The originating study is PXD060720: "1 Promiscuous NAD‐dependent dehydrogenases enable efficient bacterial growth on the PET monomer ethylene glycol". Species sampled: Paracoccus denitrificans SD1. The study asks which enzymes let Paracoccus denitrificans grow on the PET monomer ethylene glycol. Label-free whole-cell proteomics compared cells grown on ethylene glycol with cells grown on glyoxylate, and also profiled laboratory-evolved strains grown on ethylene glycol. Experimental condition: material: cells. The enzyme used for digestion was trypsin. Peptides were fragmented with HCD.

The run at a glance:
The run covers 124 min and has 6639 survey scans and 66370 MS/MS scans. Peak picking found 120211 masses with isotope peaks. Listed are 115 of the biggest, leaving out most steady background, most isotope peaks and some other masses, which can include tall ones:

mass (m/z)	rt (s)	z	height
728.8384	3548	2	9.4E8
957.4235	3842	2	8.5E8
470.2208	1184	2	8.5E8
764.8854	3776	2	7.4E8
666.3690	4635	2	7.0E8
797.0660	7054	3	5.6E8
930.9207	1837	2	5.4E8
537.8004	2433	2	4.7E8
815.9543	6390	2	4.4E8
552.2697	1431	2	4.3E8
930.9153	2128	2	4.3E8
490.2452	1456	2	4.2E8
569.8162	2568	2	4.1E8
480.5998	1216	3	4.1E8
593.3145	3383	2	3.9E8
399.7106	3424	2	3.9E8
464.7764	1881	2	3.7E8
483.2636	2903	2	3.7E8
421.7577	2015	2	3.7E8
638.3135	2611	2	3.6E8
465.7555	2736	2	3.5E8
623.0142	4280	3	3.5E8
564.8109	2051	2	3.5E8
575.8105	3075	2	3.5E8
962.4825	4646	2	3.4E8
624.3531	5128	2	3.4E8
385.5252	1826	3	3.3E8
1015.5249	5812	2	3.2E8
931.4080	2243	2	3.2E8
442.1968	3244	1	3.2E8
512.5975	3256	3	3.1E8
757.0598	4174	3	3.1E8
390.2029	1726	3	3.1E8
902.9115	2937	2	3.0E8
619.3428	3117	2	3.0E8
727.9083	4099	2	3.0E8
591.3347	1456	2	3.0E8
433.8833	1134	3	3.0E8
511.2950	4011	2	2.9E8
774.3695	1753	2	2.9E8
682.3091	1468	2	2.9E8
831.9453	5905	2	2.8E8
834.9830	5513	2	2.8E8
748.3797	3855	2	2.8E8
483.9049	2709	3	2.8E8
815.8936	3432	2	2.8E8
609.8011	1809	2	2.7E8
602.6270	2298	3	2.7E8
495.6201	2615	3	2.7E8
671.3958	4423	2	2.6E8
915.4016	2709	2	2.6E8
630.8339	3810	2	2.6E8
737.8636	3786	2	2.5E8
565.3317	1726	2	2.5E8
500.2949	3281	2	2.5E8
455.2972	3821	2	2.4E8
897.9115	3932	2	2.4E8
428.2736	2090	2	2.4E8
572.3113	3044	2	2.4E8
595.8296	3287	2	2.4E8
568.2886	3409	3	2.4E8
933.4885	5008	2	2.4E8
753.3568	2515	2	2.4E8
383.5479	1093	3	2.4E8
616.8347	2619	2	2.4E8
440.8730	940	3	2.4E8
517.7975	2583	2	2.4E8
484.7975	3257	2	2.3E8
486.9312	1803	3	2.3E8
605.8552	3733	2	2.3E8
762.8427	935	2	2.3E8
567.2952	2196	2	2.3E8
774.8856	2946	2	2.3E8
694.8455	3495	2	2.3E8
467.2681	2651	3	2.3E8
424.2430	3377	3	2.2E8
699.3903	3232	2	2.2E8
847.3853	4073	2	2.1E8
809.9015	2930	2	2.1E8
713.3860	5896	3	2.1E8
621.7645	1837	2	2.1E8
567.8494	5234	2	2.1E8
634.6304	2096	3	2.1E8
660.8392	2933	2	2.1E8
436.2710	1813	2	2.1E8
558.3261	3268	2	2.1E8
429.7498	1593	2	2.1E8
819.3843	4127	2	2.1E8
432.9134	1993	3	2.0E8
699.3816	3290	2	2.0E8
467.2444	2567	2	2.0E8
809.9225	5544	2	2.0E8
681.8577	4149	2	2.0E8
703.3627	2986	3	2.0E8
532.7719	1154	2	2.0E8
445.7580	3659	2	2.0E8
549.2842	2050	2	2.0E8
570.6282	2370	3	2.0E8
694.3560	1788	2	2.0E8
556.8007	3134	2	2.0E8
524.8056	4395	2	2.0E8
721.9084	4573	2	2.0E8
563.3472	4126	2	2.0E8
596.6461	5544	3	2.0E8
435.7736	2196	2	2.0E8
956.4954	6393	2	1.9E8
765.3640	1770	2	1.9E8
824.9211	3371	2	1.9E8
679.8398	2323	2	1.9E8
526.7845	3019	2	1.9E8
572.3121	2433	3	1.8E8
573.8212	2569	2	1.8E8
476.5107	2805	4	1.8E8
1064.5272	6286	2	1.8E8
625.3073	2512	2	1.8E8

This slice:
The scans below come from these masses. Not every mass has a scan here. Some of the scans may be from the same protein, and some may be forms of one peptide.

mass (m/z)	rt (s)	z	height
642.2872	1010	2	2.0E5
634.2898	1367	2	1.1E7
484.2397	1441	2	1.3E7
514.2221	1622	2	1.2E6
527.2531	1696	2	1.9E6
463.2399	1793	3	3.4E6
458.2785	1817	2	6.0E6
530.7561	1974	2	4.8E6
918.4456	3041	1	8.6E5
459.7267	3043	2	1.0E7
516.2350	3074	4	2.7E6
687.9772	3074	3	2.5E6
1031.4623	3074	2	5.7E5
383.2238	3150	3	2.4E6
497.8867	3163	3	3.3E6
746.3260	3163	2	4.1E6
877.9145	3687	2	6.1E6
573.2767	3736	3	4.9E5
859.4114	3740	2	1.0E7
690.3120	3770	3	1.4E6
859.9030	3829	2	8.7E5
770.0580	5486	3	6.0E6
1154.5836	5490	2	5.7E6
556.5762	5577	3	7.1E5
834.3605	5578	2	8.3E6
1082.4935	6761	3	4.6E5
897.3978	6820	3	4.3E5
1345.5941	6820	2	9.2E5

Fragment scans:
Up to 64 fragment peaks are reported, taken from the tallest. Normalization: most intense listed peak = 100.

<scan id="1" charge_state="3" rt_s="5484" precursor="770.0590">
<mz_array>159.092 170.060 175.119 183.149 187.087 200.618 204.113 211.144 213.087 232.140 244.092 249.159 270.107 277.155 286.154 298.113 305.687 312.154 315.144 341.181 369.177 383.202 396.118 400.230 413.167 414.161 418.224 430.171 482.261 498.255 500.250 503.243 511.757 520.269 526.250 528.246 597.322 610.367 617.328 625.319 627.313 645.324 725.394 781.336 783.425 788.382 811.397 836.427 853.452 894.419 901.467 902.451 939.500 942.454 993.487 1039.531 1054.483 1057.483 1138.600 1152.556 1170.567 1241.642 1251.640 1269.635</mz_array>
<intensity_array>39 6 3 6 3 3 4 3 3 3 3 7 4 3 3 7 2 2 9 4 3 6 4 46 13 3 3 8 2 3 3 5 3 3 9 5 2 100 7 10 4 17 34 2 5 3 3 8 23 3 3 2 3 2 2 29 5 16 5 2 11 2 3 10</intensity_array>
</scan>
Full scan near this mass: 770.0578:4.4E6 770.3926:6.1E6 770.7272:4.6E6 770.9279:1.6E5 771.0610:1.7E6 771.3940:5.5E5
Plausible peptides:
1) YLGPDVPAEDLVWQDPIPAGR, 0.99
Protein: Catalase-peroxidase (katG, A1B4Z0)
Peaks accounted for: 159.092 imm W, 175.119 y1, 183.149 int(PI-CO), 200.618 y4 2+, 211.144 int(PI), 213.087 int(PD), 232.140 y2, 244.092 int(QD), 249.159 a2, 270.107 int(GPD), 277.155 b2, 286.154 y3-NH3, 305.687 y6 2+, 312.154 int(PDV), 315.144 int(WQ), 369.177 int(GPDV), 383.202 y4-NH3, 400.230 y4, 413.167 int(PAED), 418.224 y8-H2O 2+, 430.171 int(WQD), 511.757 y9-NH3 2+, 520.269 y9 2+, 526.250 int(PAEDL), 528.246 b5-H2O, 610.367 y6, 617.328 a6, 625.319 int(PAEDLV), 627.313 b6-H2O, 645.324 b6, 725.394 y7, 836.427 y8-NH3, 853.452 y8, 942.454 b9, 1039.531 y9, 1057.483 b10, 1138.600 y10, 1152.556 b11-H2O, 1170.567 b11, 1241.642 a12, 1269.635 b12

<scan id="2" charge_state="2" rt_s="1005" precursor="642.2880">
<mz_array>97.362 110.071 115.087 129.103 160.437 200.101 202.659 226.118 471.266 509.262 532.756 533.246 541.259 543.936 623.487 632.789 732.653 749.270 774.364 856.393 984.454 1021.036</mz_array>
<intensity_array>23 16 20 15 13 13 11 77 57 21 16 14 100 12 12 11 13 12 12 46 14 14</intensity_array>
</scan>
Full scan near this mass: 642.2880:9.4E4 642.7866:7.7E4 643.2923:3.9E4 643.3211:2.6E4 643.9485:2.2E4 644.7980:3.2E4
Plausible peptides:
1) SDPQATAYQM[+15.9949]R, 0.90
Protein: Catalase-peroxidase (katG, A1B4Z0)
Peaks accounted for: 509.262 y9-CH4SO 2+, 541.259 y9 2+, 856.393 y7, 984.454 y8

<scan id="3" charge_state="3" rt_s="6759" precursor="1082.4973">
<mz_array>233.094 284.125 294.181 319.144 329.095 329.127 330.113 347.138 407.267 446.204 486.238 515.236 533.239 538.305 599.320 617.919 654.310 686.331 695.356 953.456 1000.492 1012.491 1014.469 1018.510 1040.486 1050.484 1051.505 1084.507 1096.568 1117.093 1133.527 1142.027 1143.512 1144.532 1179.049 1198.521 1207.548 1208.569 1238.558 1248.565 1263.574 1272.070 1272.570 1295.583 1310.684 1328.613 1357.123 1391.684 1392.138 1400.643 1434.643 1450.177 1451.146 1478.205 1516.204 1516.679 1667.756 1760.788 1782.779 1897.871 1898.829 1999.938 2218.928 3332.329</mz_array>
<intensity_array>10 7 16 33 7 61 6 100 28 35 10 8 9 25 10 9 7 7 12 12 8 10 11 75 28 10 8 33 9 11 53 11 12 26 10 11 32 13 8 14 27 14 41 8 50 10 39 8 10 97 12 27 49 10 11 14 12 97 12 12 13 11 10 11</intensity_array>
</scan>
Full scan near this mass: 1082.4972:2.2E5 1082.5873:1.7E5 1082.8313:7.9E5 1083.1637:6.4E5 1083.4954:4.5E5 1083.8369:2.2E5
Plausible peptides:
1) NTMVSGLEGAWTTHPTQWDN[+0.9840]GFFEMLFK, 0.99
Protein: Catalase-peroxidase (katG, A1B4Z0)
Peaks accounted for: 233.094 int(TM), 294.181 y2, 319.144 a3, 329.127 b3-H2O, 330.113 b3-NH3, 347.138 b3, 407.267 y3, 446.204 b4, 515.236 b5-H2O, 533.239 b5, 538.305 y4, 1000.492 y8-H2O, 1018.510 y8, 1050.484 y17 2+, 1133.527 y9, 1143.512 y18 2+, 1179.049 y19 2+, 1207.548 y20 2+, 1248.565 y10, 1263.574 y21-NH3 2+, 1272.070 y21 2+, 1272.570 y21 2+ isotope, 1328.613 y22 2+, 1357.123 y23 2+, 1392.138 y24-NH3 2+, 1400.643 y24 2+, 1434.643 y11, 1450.177 y25 2+, 1760.788 y14, 1897.871 y15

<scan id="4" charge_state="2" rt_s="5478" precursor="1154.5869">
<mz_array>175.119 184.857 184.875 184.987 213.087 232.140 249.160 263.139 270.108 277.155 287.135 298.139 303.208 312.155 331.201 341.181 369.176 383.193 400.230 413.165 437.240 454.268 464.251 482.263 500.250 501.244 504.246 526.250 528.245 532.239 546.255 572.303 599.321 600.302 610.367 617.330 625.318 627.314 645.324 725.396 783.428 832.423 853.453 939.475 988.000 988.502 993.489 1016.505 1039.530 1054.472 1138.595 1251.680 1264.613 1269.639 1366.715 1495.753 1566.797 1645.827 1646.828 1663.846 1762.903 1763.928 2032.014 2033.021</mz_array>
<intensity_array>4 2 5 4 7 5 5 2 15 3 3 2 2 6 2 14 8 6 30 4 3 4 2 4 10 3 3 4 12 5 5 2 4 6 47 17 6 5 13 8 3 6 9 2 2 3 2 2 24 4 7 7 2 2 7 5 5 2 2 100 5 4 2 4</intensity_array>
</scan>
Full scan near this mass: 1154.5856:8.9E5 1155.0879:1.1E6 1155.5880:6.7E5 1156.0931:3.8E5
The same neutral mass as scan 1, in a different charge state and at about the same time. Shared peaks include scan 1's y1, y2, y4, y6, y7, y8, y9 and y10.
Plausible peptides:
1) YLGPDVPAEDLVWQDPIPAGR, 0.99
Protein: Catalase-peroxidase (katG, A1B4Z0)
Peaks accounted for: 175.119 y1, 213.087 int(PD), 232.140 y2, 249.160 a2, 270.108 int(GPD), 277.155 b2, 298.139 int(PAE), 312.155 int(PDV), 369.176 int(GPDV), 383.193 int(LGPD), 400.230 y4, 413.165 int(PAED), 526.250 int(PAEDL), 528.245 b5-H2O, 546.255 b5, 610.367 y6, 617.330 a6, 625.318 int(PAEDLV), 627.314 b6-H2O, 645.324 b6, 725.396 y7, 832.423 y15 2+, 853.453 y8, 939.475 y17 2+, 988.000 y18 2+, 988.502 y18 2+ isotope, 1016.505 y19 2+, 1039.530 y9, 1138.595 y10, 1251.680 y11, 1269.639 b12, 1366.715 y12, 1495.753 y13, 1566.797 y14, 1645.827 y15-H2O, 1646.828 y15-NH3, 1663.846 y15, 1762.903 y16, 2032.014 y19, 2033.021 y19 isotope

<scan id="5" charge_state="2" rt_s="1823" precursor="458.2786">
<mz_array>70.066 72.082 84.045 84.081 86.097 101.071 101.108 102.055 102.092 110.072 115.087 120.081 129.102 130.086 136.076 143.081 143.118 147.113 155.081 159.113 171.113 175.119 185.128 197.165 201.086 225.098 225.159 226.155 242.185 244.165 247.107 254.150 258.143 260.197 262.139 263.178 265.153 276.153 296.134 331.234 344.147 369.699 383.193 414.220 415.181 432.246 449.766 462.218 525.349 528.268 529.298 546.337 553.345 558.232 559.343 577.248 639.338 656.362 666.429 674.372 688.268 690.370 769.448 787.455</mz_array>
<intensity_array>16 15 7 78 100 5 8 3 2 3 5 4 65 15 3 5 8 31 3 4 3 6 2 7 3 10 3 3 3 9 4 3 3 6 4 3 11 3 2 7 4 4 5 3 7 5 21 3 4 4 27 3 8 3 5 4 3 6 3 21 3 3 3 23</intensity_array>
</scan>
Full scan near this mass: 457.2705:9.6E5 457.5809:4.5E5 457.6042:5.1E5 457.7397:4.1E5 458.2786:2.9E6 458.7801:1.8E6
Plausible peptides:
1) KLDVEALK, 0.99
Protein: Catalase-peroxidase (katG, A1B4Z0)
Peaks accounted for: 72.082 imm V, 84.045 imm E-H2O, 84.081 imm K-NH3, 86.097 imm L/I, 101.108 a1, 102.055 imm E, 129.102 y1-H2O, 130.086 y1-NH3, 147.113 y1, 185.128 int(AL), 201.086 int(EA), 225.159 b2-NH3, 242.185 b2, 260.197 y2, 331.234 y3, 344.147 int(DVE), 415.181 int(DVEA), 449.766 parent-NH3 2+, 559.343 y5, 639.338 b6-NH3, 656.362 b6, 674.372 y6, 769.448 b7, 787.455 y7
Probably co-isolated: SVRPLLQDAEDK, charge 3, m/z 457.58; its peaks: 262.139 y2, 462.218 y4, 553.345 b5, 577.248 y5, 666.429 b6

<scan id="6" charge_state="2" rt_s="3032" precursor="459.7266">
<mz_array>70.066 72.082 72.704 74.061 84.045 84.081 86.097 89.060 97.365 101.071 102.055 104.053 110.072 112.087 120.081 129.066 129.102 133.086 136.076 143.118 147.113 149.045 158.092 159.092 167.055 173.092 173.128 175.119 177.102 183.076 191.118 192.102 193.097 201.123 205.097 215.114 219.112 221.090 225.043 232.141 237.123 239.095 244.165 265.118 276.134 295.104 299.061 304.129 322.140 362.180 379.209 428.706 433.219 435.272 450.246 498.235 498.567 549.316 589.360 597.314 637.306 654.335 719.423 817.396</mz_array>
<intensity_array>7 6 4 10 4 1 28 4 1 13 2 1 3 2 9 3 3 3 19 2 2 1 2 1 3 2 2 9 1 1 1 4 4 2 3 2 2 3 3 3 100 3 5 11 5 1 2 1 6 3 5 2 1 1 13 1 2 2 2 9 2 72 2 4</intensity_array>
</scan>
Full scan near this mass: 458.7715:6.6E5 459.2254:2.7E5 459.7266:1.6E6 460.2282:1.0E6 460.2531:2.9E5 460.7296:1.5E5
Plausible peptides:
1) TYGFAFGR, 0.99
Protein: Catalase-peroxidase (katG, A1B4Z0)
Peaks accounted for: 74.061 a1, 112.087 imm R-NH3, 120.081 imm F, 136.076 imm Y, 158.092 y1-NH3, 175.119 y1, 177.102 int(GF-CO), 191.118 int(FA-CO), 193.097 int(YG-CO), 205.097 int(GF), 215.114 y2-NH3, 219.112 int(FA), 221.090 int(YG), 232.141 y2, 237.123 a2, 265.118 b2, 276.134 int(GFA), 304.129 b3-H2O, 322.140 b3, 362.180 y3-NH3, 379.209 y3, 433.219 y4-NH3, 450.246 y4, 597.314 y5, 637.306 y6-NH3, 654.335 y6, 817.396 y7

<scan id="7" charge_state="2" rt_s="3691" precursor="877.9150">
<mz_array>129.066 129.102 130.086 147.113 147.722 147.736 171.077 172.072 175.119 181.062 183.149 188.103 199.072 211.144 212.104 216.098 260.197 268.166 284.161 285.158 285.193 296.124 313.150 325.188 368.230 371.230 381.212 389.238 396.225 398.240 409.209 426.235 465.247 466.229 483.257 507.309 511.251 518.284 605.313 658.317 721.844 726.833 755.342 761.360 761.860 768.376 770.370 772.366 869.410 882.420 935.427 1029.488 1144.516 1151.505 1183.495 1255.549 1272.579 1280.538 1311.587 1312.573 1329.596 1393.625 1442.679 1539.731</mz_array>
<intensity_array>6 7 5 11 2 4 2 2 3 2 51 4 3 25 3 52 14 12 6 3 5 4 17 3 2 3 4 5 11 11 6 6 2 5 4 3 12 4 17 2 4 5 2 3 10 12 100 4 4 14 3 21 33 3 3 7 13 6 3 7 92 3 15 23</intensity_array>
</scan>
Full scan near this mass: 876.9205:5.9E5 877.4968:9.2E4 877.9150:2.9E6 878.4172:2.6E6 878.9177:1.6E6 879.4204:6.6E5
Plausible peptides:
1) TNPLGQDFNYSEELK, 0.99
Protein: Catalase-peroxidase (katG, A1B4Z0)
Peaks accounted for: 129.102 y1-H2O, 130.086 y1-NH3, 147.113 y1, 183.149 int(PL-CO), 188.103 a2, 199.072 b2-NH3, 211.144 int(PL), 212.104 int(NP), 216.098 b2, 260.197 y2, 268.166 int(PLG), 285.158 a3, 296.124 b3-NH3, 313.150 b3, 325.188 int(NPL), 371.230 y3-H2O, 389.238 y3, 396.225 int(PLGQ), 398.240 a4, 409.209 b4-NH3, 426.235 b4, 465.247 b5-H2O, 466.229 b5-NH3, 483.257 b5, 511.251 int(PLGQD), 518.284 y4, 605.313 y5, 658.317 int(PLGQDF), 721.844 y12 2+, 761.360 y13-H2O 2+, 761.860 y13-NH3 2+, 768.376 y6, 770.370 y13 2+, 869.410 parent-NH3 2+, 882.420 y7, 1029.488 y8, 1144.516 y9, 1255.549 y10-NH3, 1272.579 y10, 1311.587 y11-H2O, 1312.573 y11-NH3, 1329.596 y11, 1442.679 y12, 1539.731 y13

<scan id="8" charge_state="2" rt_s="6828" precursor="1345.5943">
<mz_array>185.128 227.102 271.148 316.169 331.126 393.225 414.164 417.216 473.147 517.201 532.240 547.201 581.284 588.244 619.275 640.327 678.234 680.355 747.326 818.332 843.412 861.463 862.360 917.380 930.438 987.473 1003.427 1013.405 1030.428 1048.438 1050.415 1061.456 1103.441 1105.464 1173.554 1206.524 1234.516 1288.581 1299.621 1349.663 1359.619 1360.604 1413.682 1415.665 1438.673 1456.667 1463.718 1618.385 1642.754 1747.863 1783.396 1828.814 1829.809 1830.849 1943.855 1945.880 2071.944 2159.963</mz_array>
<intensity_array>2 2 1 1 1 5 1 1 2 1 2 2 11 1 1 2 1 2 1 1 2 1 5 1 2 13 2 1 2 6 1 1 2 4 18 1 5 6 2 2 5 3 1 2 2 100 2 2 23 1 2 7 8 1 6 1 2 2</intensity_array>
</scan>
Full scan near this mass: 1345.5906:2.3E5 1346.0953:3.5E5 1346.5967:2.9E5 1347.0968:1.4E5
Plausible peptides:
1) ALMTDSQDWWPADWGSYVGMFAR, 0.99
Protein: Catalase-peroxidase (katG, A1B4Z0)
Peaks accounted for: 185.128 b2, 316.169 b3, 331.126 int(DSQ), 393.225 y3, 417.216 b4, 517.201 int(SQDW), 532.240 b5, 581.284 y5, 619.275 b6, 680.355 y6, 747.326 b7, 843.412 y7, 862.360 b8, 930.438 y8, 987.473 y9, 1030.428 b9-H2O, 1048.438 b9, 1173.554 y10, 1206.524 a10, 1234.516 b10, 1288.581 y11, 1359.619 y12, 1438.673 y13-H2O, 1456.667 y13, 1642.754 y14, 1828.814 y15, 1829.809 y15 isotope, 1943.855 y16, 2071.944 y17

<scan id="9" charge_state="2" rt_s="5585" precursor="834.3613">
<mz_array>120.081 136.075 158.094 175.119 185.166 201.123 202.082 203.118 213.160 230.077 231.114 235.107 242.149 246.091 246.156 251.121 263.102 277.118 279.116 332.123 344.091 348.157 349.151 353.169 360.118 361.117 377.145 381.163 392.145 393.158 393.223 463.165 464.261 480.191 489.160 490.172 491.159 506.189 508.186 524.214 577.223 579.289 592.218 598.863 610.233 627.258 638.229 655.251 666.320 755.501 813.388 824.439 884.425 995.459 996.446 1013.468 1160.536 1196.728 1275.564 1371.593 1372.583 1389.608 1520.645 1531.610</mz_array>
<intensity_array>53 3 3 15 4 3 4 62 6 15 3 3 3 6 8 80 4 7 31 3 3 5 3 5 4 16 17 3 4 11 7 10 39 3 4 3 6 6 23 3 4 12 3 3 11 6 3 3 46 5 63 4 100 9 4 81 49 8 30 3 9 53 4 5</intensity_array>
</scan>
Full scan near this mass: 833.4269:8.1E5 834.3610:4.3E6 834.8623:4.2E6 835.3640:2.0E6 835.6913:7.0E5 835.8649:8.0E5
Plausible peptides:
1) FMNDFEAFSDAFAR, 0.99
Protein: Catalase-peroxidase (katG, A1B4Z0)
Peaks accounted for: 120.081 imm F, 158.094 y1-NH3, 175.119 y1, 202.082 int(ND-CO), 230.077 int(ND), 235.107 int(FS), 246.091 int(MN), 246.156 y2, 251.121 a2, 263.102 int(DF), 277.118 int(FE), 279.116 b2, 348.157 int(FEA), 361.117 int(MND), 377.145 int(NDF), 392.145 int(DFE), 393.158 b3, 393.223 y3, 464.261 y4, 480.191 a4, 490.172 b4-H2O, 491.159 b4-NH3, 506.189 int(NDFE), 508.186 b4, 579.289 y5, 627.258 a5, 638.229 b5-NH3, 655.251 b5, 666.320 y6, 813.388 y7, 884.425 y8, 995.459 y9-H2O, 996.446 y9-NH3, 1013.468 y9, 1160.536 y10, 1275.564 y11, 1371.593 y12-H2O, 1372.583 y12-NH3, 1389.608 y12, 1520.645 y13

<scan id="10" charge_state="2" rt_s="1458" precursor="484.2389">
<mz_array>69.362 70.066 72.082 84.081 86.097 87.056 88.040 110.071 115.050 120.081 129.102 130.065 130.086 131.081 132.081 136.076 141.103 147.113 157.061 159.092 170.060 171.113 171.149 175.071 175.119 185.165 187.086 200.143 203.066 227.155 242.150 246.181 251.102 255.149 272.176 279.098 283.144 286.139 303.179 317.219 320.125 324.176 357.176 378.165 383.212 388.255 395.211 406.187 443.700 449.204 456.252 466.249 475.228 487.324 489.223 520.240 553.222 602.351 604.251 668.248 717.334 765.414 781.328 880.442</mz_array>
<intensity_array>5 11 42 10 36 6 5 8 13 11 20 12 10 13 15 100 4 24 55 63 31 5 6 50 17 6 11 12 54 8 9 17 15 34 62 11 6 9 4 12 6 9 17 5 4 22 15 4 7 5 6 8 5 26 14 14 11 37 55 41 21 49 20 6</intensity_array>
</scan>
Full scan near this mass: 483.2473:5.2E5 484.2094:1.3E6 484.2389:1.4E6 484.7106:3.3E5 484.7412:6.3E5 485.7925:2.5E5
Plausible peptides:
1) SDYDVAAVK, 0.99
Protein: Catalase-peroxidase (katG, A1B4Z0)
Peaks accounted for: 72.082 imm V, 84.081 imm K-NH3, 88.040 imm D, 129.102 y1-H2O, 130.086 y1-NH3, 136.076 imm Y, 147.113 y1, 175.071 a2, 203.066 b2, 242.150 int(VAA), 246.181 y2, 286.139 int(DVA), 317.219 y3, 357.176 int(DVAA), 378.165 int(YDV), 383.212 y7 2+, 388.255 y4, 449.204 int(YDVA), 487.324 y5, 602.351 y6, 765.414 y7, 880.442 y8

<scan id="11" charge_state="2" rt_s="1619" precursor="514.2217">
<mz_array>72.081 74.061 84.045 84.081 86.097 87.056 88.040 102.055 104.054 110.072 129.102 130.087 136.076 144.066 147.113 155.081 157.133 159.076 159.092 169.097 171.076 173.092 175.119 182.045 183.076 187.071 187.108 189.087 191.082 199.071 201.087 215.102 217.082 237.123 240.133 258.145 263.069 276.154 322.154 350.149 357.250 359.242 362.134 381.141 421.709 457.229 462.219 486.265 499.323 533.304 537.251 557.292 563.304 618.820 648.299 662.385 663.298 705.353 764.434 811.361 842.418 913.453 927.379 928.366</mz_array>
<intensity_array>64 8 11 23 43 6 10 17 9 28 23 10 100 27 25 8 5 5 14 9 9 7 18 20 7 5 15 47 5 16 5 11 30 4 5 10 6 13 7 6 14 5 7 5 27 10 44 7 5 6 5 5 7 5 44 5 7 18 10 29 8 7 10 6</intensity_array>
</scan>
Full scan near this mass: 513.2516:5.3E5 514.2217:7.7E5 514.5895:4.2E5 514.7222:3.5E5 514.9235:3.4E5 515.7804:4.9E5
Plausible peptides:
1) DTYWGEEK, 0.99
Protein: Catalase-peroxidase (katG, A1B4Z0)
Peaks accounted for: 74.061 imm T, 84.045 imm E-H2O, 84.081 imm K-NH3, 88.040 a1, 102.055 imm E, 129.102 y1-H2O, 130.087 y1-NH3, 136.076 imm Y, 147.113 y1, 159.076 int(GE-CO), 159.092 imm W, 187.071 int(GE), 189.087 a2, 199.071 b2-H2O, 217.082 b2, 258.145 y2-H2O, 276.154 y2, 322.154 int(YW-CO), 350.149 int(YW), 362.134 b3-H2O, 462.219 y4, 648.299 y5, 811.361 y6

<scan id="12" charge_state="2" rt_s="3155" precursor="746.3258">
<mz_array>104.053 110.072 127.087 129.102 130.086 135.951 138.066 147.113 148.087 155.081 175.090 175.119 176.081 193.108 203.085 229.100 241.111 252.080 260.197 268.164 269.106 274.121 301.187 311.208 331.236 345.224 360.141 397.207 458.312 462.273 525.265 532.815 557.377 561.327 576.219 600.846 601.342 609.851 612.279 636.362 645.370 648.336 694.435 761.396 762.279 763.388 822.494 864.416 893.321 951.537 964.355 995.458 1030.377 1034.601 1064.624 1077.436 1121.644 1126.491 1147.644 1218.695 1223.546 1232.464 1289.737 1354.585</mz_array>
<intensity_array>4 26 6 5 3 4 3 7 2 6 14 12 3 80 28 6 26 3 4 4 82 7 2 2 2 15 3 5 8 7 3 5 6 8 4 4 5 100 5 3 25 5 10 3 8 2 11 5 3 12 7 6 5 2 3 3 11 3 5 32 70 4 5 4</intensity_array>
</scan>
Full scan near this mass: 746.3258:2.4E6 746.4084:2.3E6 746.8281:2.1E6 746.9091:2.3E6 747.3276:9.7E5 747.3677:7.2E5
Plausible peptides:
1) HMPMMTDADMALK, 0.99
Protein: Catalase-peroxidase (katG, A1B4Z0)
Peaks accounted for: 104.053 imm M, 110.072 imm H, 129.102 y1-H2O, 130.086 y1-NH3, 147.113 y1, 241.111 a2, 260.197 y2, 269.106 b2, 331.236 y3, 360.141 int(MPM), 462.273 y4, 576.219 int(PMMTD), 612.279 y11 2+, 648.336 y6, 864.416 y8, 995.458 y9, 1030.377 b9, 1126.491 y10, 1223.546 y11, 1232.464 b11, 1354.585 y12

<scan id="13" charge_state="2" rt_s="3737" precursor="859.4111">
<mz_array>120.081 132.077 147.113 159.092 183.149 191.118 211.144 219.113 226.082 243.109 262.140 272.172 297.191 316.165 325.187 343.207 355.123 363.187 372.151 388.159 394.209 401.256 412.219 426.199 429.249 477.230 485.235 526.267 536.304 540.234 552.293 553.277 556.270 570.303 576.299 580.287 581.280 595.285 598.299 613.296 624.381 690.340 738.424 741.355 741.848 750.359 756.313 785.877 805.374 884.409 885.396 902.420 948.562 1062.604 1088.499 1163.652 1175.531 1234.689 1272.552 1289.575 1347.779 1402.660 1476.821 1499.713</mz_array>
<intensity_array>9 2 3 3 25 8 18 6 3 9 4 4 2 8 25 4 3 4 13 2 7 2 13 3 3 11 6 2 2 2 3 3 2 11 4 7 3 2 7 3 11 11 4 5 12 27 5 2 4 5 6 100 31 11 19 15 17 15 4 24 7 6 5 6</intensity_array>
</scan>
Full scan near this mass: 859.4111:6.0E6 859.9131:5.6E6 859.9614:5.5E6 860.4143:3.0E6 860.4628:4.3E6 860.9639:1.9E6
Plausible peptides:
1) FAPLNSWPDNVNTDK, 0.99
Protein: Catalase-peroxidase (katG, A1B4Z0)
Peaks accounted for: 120.081 imm F, 147.113 y1, 159.092 imm W, 183.149 int(PL-CO), 191.118 a2, 211.144 int(PL), 219.113 b2, 262.140 y2, 316.165 b3, 325.187 int(PLN), 363.187 y3, 388.159 int(NSW), 401.256 a4, 412.219 int(PLNS), 426.199 int(PDNV), 429.249 b4, 477.230 y4, 526.267 b5-NH3, 576.299 y5, 598.299 int(PLNSW), 613.296 b6-NH3, 690.340 y6, 741.355 y13-H2O 2+, 741.848 y13-NH3 2+, 750.359 y13 2+, 785.877 y14 2+, 805.374 y7, 884.409 y8-H2O, 885.396 y8-NH3, 902.420 y8, 1088.499 y9, 1175.531 y10, 1272.552 y11-NH3, 1289.575 y11, 1402.660 y12, 1499.713 y13
Probably co-isolated: NQELATNPLNPLAAPR, charge 2, m/z 859.96; its peaks: 243.109 b2, 272.172 y2, 343.207 y3, 372.151 b3, 485.235 b4, 556.270 b5, 624.381 y6, 738.424 y7, 948.562 y9, 1062.604 y10, 1163.652 y11, 1234.689 y12, 1347.779 y13, 1476.821 y14

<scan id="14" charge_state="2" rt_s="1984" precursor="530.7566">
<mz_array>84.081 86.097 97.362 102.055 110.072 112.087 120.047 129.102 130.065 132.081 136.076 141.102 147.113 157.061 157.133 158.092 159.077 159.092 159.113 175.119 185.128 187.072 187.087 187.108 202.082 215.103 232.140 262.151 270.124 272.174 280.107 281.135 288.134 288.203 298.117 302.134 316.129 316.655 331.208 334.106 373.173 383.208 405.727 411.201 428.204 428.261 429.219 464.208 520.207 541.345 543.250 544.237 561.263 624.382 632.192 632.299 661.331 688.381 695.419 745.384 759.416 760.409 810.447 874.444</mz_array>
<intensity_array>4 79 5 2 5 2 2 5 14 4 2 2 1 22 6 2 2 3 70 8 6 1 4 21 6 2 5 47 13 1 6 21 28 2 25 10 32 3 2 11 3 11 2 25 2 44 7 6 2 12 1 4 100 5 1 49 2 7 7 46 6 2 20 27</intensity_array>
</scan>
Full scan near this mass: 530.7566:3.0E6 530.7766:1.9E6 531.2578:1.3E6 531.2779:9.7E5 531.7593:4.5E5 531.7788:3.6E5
Plausible peptides:
1) EWLAPSDSR, 0.99
Protein: Catalase-peroxidase (katG, A1B4Z0)
Peaks accounted for: 86.097 imm L/I, 102.055 a1, 112.087 imm R-NH3, 157.133 int(LA-CO), 158.092 y1-NH3, 159.092 imm W, 175.119 y1, 185.128 int(LA), 262.151 y2, 281.135 y5 2+, 288.134 a2, 298.117 b2-H2O, 316.129 b2, 316.655 y6 2+, 411.201 b3-H2O, 464.208 y4, 543.250 y5-H2O, 544.237 y5-NH3, 561.263 y5, 632.299 y6, 745.384 y7
Probably co-isolated: SVDAM[+15.9949]IPVGR, charge 2, m/z 530.78; its peaks: 187.108 b2, 232.140 y2, 302.134 b3, 331.208 y3, 373.173 b4, 428.261 y4, 520.207 b5, 541.345 y5, 688.381 y6, 759.416 y7, 874.444 y8

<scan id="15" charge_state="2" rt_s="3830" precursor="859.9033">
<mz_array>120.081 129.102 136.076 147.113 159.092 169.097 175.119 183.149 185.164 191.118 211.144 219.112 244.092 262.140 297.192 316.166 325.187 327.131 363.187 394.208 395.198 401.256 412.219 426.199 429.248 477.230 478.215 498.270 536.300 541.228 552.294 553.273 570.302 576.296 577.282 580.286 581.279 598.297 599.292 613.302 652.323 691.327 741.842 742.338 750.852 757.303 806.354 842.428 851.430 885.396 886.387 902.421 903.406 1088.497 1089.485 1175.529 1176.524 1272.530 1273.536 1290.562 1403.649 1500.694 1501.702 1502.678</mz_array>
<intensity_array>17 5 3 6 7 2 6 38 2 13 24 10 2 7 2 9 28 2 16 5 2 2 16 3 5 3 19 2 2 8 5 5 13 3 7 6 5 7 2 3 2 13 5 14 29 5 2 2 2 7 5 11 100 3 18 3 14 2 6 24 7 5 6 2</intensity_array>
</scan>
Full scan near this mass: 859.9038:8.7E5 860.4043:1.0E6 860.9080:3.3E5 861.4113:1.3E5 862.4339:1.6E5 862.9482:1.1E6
Against scan 13, the neutral mass is about 0.98 Da heavier. Shared peaks include that scan's b2, b3, b4, y1, y2 and y3. Moved by the same mass: that scan's y4 to 478.215, y5 to 577.282, y6 to 691.327, y7 to 806.354, y8 to 903.406.
Plausible peptides:
1) FAPLNSWPDNVN[+0.9840]TDK, 0.95
Protein: Catalase-peroxidase (katG, A1B4Z0)
Peaks accounted for: 120.081 imm F, 129.102 y1-H2O, 147.113 y1, 159.092 imm W, 169.097 int(AP), 183.149 int(PL-CO), 191.118 a2, 211.144 int(PL), 219.112 b2, 262.140 y2, 316.166 b3, 325.187 int(PLN), 327.131 int(PDN), 363.187 y3, 401.256 a4, 412.219 int(PLNS), 426.199 int(PDNV), 429.248 b4, 478.215 y4, 541.228 int(PDNVN[+0.9840]), 577.282 y5, 598.297 int(PLNSW), 613.302 b6-NH3, 691.327 y6, 741.842 y13-H2O 2+, 742.338 y13-NH3 2+, 750.852 y13 2+, 806.354 y7, 885.396 y8-H2O, 886.387 y8-NH3, 903.406 y8, 1089.485 y9, 1176.524 y10, 1273.536 y11-NH3, 1290.562 y11, 1403.649 y12, 1500.694 y13, 1501.702 y13 isotope

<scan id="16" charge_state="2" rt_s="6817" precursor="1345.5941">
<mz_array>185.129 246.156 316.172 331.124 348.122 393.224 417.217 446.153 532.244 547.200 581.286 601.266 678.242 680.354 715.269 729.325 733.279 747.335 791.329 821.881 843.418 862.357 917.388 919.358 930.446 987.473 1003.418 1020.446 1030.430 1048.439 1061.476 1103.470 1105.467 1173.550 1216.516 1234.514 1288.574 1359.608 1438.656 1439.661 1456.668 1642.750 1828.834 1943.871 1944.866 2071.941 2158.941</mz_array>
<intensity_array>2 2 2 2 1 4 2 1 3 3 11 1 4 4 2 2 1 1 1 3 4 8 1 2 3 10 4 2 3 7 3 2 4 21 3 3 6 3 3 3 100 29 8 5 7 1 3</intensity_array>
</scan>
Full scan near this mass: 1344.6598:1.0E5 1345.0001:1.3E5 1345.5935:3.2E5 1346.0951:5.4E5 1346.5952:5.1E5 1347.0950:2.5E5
Same precursor as scan 8 and at about the same time. Shared peaks include scan 8's y9, y10, y11, y12, y13, y14, y15 and y16.
Plausible peptides:
1) ALMTDSQDWWPADWGSYVGMFAR, 0.99
Protein: Catalase-peroxidase (katG, A1B4Z0)
Peaks accounted for: 185.129 b2, 246.156 y2, 316.172 b3, 331.124 int(DSQ), 348.122 int(MTD), 393.224 y3, 417.217 b4, 446.153 int(DSQD), 532.244 b5, 581.286 y5, 601.266 b6-H2O, 680.354 y6, 729.325 b7-H2O, 747.335 b7, 821.881 y14 2+, 843.418 y7, 862.357 b8, 930.446 y8, 987.473 y9, 1020.446 a9, 1030.430 b9-H2O, 1048.439 b9, 1173.550 y10, 1216.516 b10-H2O, 1234.514 b10, 1288.574 y11, 1359.608 y12, 1438.656 y13-H2O, 1439.661 y13-H2O isotope, 1456.668 y13, 1642.750 y14, 1828.834 y15, 1943.871 y16, 1944.866 y16 isotope, 2158.941 y18

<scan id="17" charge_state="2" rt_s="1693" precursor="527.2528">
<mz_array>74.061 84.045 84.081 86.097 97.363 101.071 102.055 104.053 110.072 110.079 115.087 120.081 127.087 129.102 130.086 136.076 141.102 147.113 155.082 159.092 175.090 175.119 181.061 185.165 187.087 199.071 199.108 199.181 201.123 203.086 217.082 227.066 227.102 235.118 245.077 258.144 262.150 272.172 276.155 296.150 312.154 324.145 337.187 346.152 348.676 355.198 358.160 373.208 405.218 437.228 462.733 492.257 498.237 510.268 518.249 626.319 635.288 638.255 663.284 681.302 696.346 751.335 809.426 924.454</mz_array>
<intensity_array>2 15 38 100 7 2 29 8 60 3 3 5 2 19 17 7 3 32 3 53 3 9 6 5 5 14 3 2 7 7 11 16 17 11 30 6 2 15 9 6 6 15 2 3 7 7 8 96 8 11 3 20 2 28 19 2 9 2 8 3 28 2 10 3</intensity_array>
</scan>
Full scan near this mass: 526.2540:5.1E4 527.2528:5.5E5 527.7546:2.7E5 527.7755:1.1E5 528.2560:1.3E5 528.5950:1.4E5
Plausible peptides:
1) EDIWHPEK, 0.99
Protein: Catalase-peroxidase (katG, A1B4Z0)
Peaks accounted for: 84.045 imm E-H2O, 84.081 imm K-NH3, 86.097 imm L/I, 102.055 a1, 110.072 imm H, 129.102 y1-H2O, 130.086 y1-NH3, 147.113 y1, 159.092 imm W, 199.108 int(PE-CO), 217.082 a2, 227.066 b2-H2O, 227.102 int(PE), 235.118 int(HP), 245.077 b2, 258.144 y2-H2O, 276.155 y2, 296.150 int(WH-CO), 324.145 int(WH), 348.676 y5 2+, 355.198 y3-H2O, 358.160 b3, 373.208 y3, 405.218 y6 2+, 437.228 int(IWH), 462.733 y7 2+, 492.257 y4-H2O, 510.268 y4, 518.249 parent-H2O 2+, 663.284 b5-H2O, 681.302 b5, 696.346 y5, 809.426 y6, 924.454 y7

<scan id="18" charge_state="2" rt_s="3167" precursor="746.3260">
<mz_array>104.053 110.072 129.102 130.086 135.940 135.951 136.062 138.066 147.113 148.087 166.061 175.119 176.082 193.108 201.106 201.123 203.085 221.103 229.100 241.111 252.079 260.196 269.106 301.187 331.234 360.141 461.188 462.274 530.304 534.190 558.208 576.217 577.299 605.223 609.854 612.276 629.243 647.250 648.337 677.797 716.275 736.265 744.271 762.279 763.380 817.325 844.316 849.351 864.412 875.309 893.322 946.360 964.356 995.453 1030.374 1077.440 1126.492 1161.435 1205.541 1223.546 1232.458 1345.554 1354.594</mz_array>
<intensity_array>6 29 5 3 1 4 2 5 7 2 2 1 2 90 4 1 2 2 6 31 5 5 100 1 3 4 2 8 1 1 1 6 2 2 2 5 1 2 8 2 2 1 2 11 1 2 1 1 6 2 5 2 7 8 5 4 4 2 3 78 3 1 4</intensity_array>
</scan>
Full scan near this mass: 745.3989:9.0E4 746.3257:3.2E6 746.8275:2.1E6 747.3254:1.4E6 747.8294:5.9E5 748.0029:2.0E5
Same precursor as scan 12 and at about the same time. Shared peaks include scan 12's y4, y6, y8, y9, y10, y11, y11 2+ and y12.
Plausible peptides:
1) HMPMMTDADMALK, 0.99
Protein: Catalase-peroxidase (katG, A1B4Z0)
Peaks accounted for: 104.053 imm M, 110.072 imm H, 129.102 y1-H2O, 130.086 y1-NH3, 147.113 y1, 201.106 int(MP-CO), 203.085 int(MA), 229.100 int(MP), 241.111 a2, 260.196 y2, 269.106 b2, 331.234 y3, 360.141 int(MPM), 461.188 int(PMMT), 462.274 y4, 576.217 int(PMMTD), 577.299 y5, 612.276 y11 2+, 647.250 int(PMMTDA), 648.337 y6, 677.797 y12 2+, 844.316 b7, 864.412 y8, 995.453 y9, 1030.374 b9, 1126.492 y10, 1205.541 y11-H2O, 1223.546 y11, 1232.458 b11, 1354.594 y12

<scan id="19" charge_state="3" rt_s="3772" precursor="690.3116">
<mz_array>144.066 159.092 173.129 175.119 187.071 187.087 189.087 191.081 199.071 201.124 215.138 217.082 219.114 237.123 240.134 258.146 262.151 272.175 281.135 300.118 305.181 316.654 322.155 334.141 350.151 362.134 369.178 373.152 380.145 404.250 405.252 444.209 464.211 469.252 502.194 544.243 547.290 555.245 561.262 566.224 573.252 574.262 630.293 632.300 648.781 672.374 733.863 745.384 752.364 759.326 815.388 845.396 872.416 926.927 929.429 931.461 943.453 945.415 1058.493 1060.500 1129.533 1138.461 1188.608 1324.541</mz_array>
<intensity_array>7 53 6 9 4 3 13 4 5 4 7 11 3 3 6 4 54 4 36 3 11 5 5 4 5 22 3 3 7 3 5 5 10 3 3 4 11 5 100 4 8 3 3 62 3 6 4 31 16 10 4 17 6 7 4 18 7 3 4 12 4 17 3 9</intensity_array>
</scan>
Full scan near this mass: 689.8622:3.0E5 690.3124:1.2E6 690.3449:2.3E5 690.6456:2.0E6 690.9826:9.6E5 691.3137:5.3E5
Against scan 14, the neutral mass is about 1008.41 Da heavier. The peaks in common include scan 14's y1, y2, y4, y5, y5 2+, y6, y6 2+ and y7. Moved by the same mass: scan 14's b2 to 1324.541 (b10 here).
Plausible peptides:
1) DTYWGEEKEWLAPSDSR, 0.99
Protein: Catalase-peroxidase (katG, A1B4Z0)
Peaks accounted for: 159.092 imm W, 175.119 y1, 187.071 int(GE), 189.087 a2, 199.071 b2-H2O, 217.082 b2, 240.134 int(EK-H2O), 258.146 int(EK), 262.151 y2, 281.135 y5 2+, 300.118 int(PSD), 316.654 y6 2+, 322.155 int(YW-CO), 350.151 int(YW), 362.134 b3-H2O, 373.152 int(WGE), 380.145 b3, 444.209 int(GEEK), 464.211 y4, 502.194 int(WGEE), 561.262 y5, 566.224 b4, 632.300 y6, 745.384 y7, 752.364 y13 2+, 845.396 y14 2+, 926.927 y15 2+, 931.461 y8, 1060.500 y9, 1138.461 b9, 1188.608 y10, 1324.541 b10

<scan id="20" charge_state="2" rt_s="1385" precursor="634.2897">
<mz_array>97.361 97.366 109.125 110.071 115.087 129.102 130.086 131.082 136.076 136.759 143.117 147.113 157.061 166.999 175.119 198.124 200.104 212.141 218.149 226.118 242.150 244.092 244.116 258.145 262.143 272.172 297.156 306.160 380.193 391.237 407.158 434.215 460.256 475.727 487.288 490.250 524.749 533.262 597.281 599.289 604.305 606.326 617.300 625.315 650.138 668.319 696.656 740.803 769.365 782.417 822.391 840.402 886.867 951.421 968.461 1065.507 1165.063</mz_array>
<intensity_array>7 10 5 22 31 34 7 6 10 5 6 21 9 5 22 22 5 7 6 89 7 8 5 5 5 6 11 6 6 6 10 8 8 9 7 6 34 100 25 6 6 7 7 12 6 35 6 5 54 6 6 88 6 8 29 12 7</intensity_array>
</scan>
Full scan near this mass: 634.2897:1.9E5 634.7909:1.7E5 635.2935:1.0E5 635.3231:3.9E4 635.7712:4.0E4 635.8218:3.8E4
Relative to scan 2, this peptide measures about 16.00 Da lighter. Moved by the same mass, divided by the ion's charge: scan 2's y7 to 840.402, y8 to 968.461, y9 2+ to 533.262.
Plausible peptides:
1) SDPQATAYQMR, 0.99
Protein: Catalase-peroxidase (katG, A1B4Z0)
Peaks accounted for: 136.076 imm Y, 175.119 y1, 198.124 int(PQ-CO), 200.104 int(QA), 226.118 int(PQ), 297.156 int(PQA), 306.160 y2, 434.215 y3, 475.727 y8-H2O 2+, 524.749 y9-NH3 2+, 533.262 y9 2+, 597.281 y4, 668.319 y5, 769.365 y6, 822.391 y7-H2O, 840.402 y7, 968.461 y8, 1065.507 y9

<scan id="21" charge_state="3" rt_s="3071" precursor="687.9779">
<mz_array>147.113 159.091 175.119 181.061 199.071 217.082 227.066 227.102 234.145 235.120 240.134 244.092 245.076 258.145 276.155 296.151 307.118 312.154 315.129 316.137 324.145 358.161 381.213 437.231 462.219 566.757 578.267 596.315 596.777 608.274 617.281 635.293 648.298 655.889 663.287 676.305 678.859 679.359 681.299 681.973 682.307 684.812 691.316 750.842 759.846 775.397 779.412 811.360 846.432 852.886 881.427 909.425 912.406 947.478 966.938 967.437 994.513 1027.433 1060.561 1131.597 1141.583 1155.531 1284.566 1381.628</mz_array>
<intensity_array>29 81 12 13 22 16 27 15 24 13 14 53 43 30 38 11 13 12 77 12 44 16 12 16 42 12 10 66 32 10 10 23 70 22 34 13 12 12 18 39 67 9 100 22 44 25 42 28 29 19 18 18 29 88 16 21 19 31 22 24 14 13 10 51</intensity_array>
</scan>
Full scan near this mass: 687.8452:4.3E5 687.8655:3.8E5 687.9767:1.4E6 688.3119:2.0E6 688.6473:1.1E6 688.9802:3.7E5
Relative to scan 17, this peptide measures about 1008.42 Da heavier. The peaks in common include that scan's b2, b3, b5, y1 and y2. Shifted by that mass, divided by the ion's charge: that scan's y3 to 1381.628 (y11 here), y5 2+ to 852.886 (y13 2+ here), y6 2+ to 909.425 (y14 2+ here), y7 2+ to 966.938 (y15 2+ here).
Plausible peptides:
1) EDIWHPEKDTYWGEEK, 0.99
Protein: Catalase-peroxidase (katG, A1B4Z0)
Peaks accounted for: 147.113 y1, 159.091 imm W, 217.082 a2, 227.066 b2-H2O, 227.102 int(PE), 235.120 int(HP), 245.076 b2, 258.145 y2-H2O, 276.155 y2, 296.151 int(WH-CO), 316.137 y5-NH3 2+, 324.145 int(WH), 358.161 b3, 437.231 int(IWH), 462.219 y4, 566.757 b9-H2O 2+, 578.267 y9 2+, 617.281 b10-H2O 2+, 648.298 y5, 663.287 b5-H2O, 681.299 b5, 681.973 parent-H2O 3+, 682.307 parent-NH3 3+, 691.316 y11 2+, 750.842 y12-H2O 2+, 759.846 y12 2+, 811.360 y6, 852.886 y13 2+, 909.425 y14 2+, 912.406 y7, 966.938 y15 2+, 967.437 y15 2+ isotope, 1027.433 y8, 1155.531 y9, 1284.566 y10, 1381.628 y11

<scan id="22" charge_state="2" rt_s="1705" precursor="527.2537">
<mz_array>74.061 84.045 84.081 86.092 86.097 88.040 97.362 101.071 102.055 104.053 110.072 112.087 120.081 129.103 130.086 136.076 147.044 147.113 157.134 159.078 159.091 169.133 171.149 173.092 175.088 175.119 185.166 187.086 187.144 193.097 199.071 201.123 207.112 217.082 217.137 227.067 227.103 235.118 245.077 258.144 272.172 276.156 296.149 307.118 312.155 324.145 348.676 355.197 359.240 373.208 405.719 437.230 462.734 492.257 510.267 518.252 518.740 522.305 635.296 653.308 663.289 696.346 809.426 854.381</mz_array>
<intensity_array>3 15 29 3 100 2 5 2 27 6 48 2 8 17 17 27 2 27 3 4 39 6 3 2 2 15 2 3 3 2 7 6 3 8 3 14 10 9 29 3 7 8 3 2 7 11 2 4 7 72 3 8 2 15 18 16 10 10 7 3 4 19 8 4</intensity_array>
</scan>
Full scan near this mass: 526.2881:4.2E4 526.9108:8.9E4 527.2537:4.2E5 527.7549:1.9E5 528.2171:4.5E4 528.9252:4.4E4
The same precursor as scan 17 and at about the same time. Recurring here: that scan's y1, y2, y3, y4, y5, y5 2+, y6 and y7 2+.
Plausible peptides:
1) EDIWHPEK, 0.99
Protein: Catalase-peroxidase (katG, A1B4Z0)
Peaks accounted for: 84.045 imm E-H2O, 84.081 imm K-NH3, 86.097 imm L/I, 88.040 imm D, 102.055 a1, 110.072 imm H, 129.103 y1-H2O, 130.086 y1-NH3, 147.113 y1, 159.091 imm W, 217.082 a2, 227.067 b2-H2O, 227.103 int(PE), 235.118 int(HP), 245.077 b2, 258.144 y2-H2O, 276.156 y2, 296.149 int(WH-CO), 324.145 int(WH), 348.676 y5 2+, 355.197 y3-H2O, 373.208 y3, 437.230 int(IWH), 462.734 y7 2+, 492.257 y4-H2O, 510.267 y4, 518.252 parent-H2O 2+, 518.740 parent-NH3 2+, 663.289 b5-H2O, 696.346 y5, 809.426 y6

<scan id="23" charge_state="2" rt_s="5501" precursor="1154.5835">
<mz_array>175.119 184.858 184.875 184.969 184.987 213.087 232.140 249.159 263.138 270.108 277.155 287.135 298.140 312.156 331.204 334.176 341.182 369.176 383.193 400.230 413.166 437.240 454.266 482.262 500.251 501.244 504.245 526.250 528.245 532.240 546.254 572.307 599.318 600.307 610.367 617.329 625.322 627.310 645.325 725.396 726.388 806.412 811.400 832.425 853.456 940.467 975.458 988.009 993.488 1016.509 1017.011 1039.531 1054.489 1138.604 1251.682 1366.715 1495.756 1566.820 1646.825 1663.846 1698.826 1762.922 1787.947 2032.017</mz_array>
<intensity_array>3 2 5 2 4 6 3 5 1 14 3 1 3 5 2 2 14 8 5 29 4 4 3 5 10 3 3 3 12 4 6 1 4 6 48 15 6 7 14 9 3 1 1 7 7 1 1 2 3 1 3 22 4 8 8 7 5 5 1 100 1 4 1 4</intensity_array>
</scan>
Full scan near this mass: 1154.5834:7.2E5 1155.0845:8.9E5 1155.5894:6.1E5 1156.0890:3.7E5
Same neutral mass as scan 1, at another charge and at about the same time. Recurring here: scan 1's y1, y2, y4, y6, y7, y8, y9 and y10.
Plausible peptides:
1) YLGPDVPAEDLVWQDPIPAGR, 0.99
Protein: Catalase-peroxidase (katG, A1B4Z0)
Peaks accounted for: 175.119 y1, 213.087 int(PD), 232.140 y2, 249.159 a2, 270.108 int(GPD), 277.155 b2, 298.140 int(PAE), 312.156 int(PDV), 334.176 b3, 369.176 int(GPDV), 383.193 int(LGPD), 400.230 y4, 413.166 int(PAED), 526.250 int(PAEDL), 528.245 b5-H2O, 546.254 b5, 610.367 y6, 617.329 a6, 625.322 int(PAEDLV), 627.310 b6-H2O, 645.325 b6, 725.396 y7, 832.425 y15 2+, 853.456 y8, 988.009 y18 2+, 1016.509 y19 2+, 1017.011 y19 2+ isotope, 1039.531 y9, 1138.604 y10, 1251.682 y11, 1366.715 y12, 1495.756 y13, 1646.825 y15-NH3, 1663.846 y15, 1762.922 y16, 2032.017 y19

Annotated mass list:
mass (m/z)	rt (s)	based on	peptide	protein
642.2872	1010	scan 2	SDPQATAYQM[+15.9949]R	katG
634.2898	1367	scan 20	SDPQATAYQMR	katG
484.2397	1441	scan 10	SDYDVAAVK	katG
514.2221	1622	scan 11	DTYWGEEK	katG
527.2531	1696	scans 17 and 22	EDIWHPEK	katG
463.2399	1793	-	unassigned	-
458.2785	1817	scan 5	KLDVEALK	katG
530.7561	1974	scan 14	EWLAPSDSR	katG
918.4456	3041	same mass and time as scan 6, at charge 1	TYGFAFGR	katG
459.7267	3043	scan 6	TYGFAFGR	katG
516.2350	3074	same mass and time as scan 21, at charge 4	EDIWHPEKDTYWGEEK	katG
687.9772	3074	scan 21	EDIWHPEKDTYWGEEK	katG
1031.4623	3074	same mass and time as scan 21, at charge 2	EDIWHPEKDTYWGEEK	katG
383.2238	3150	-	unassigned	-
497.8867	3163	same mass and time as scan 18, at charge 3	HMPMMTDADMALK	katG
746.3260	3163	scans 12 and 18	HMPMMTDADMALK	katG
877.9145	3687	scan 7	TNPLGQDFNYSEELK	katG
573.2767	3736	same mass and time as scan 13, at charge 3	FAPLNSWPDNVNTDK	katG
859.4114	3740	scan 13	FAPLNSWPDNVNTDK	katG
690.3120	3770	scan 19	DTYWGEEKEWLAPSDSR	katG
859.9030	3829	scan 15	FAPLNSWPDNVN[+0.9840]TDK	katG
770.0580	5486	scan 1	YLGPDVPAEDLVWQDPIPAGR	katG
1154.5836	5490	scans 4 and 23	YLGPDVPAEDLVWQDPIPAGR	katG
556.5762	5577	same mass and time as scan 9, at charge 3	FMNDFEAFSDAFAR	katG
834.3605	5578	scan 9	FMNDFEAFSDAFAR	katG
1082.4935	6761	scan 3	NTMVSGLEGAWTTHPTQWDN[+0.9840]GFFEMLFK	katG
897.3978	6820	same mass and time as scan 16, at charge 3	ALMTDSQDWWPADWGSYVGMFAR	katG
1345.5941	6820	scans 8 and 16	ALMTDSQDWWPADWGSYVGMFAR	katG

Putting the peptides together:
- Scans 1, 2, 3, 4, 5, 6, 7, 8, 9, 10, 11, 12, 13, 14, 15, 16, 17, 18, 19, 20, 21, 22 and 23: 16 peptides of Catalase-peroxidase (katG, A1B4Z0). These scans cover residues 46-68, 73-95, 120-134, 171-203, 236-246, 308-335, 371-383, 395-408 and 424-453 of its 725 residues.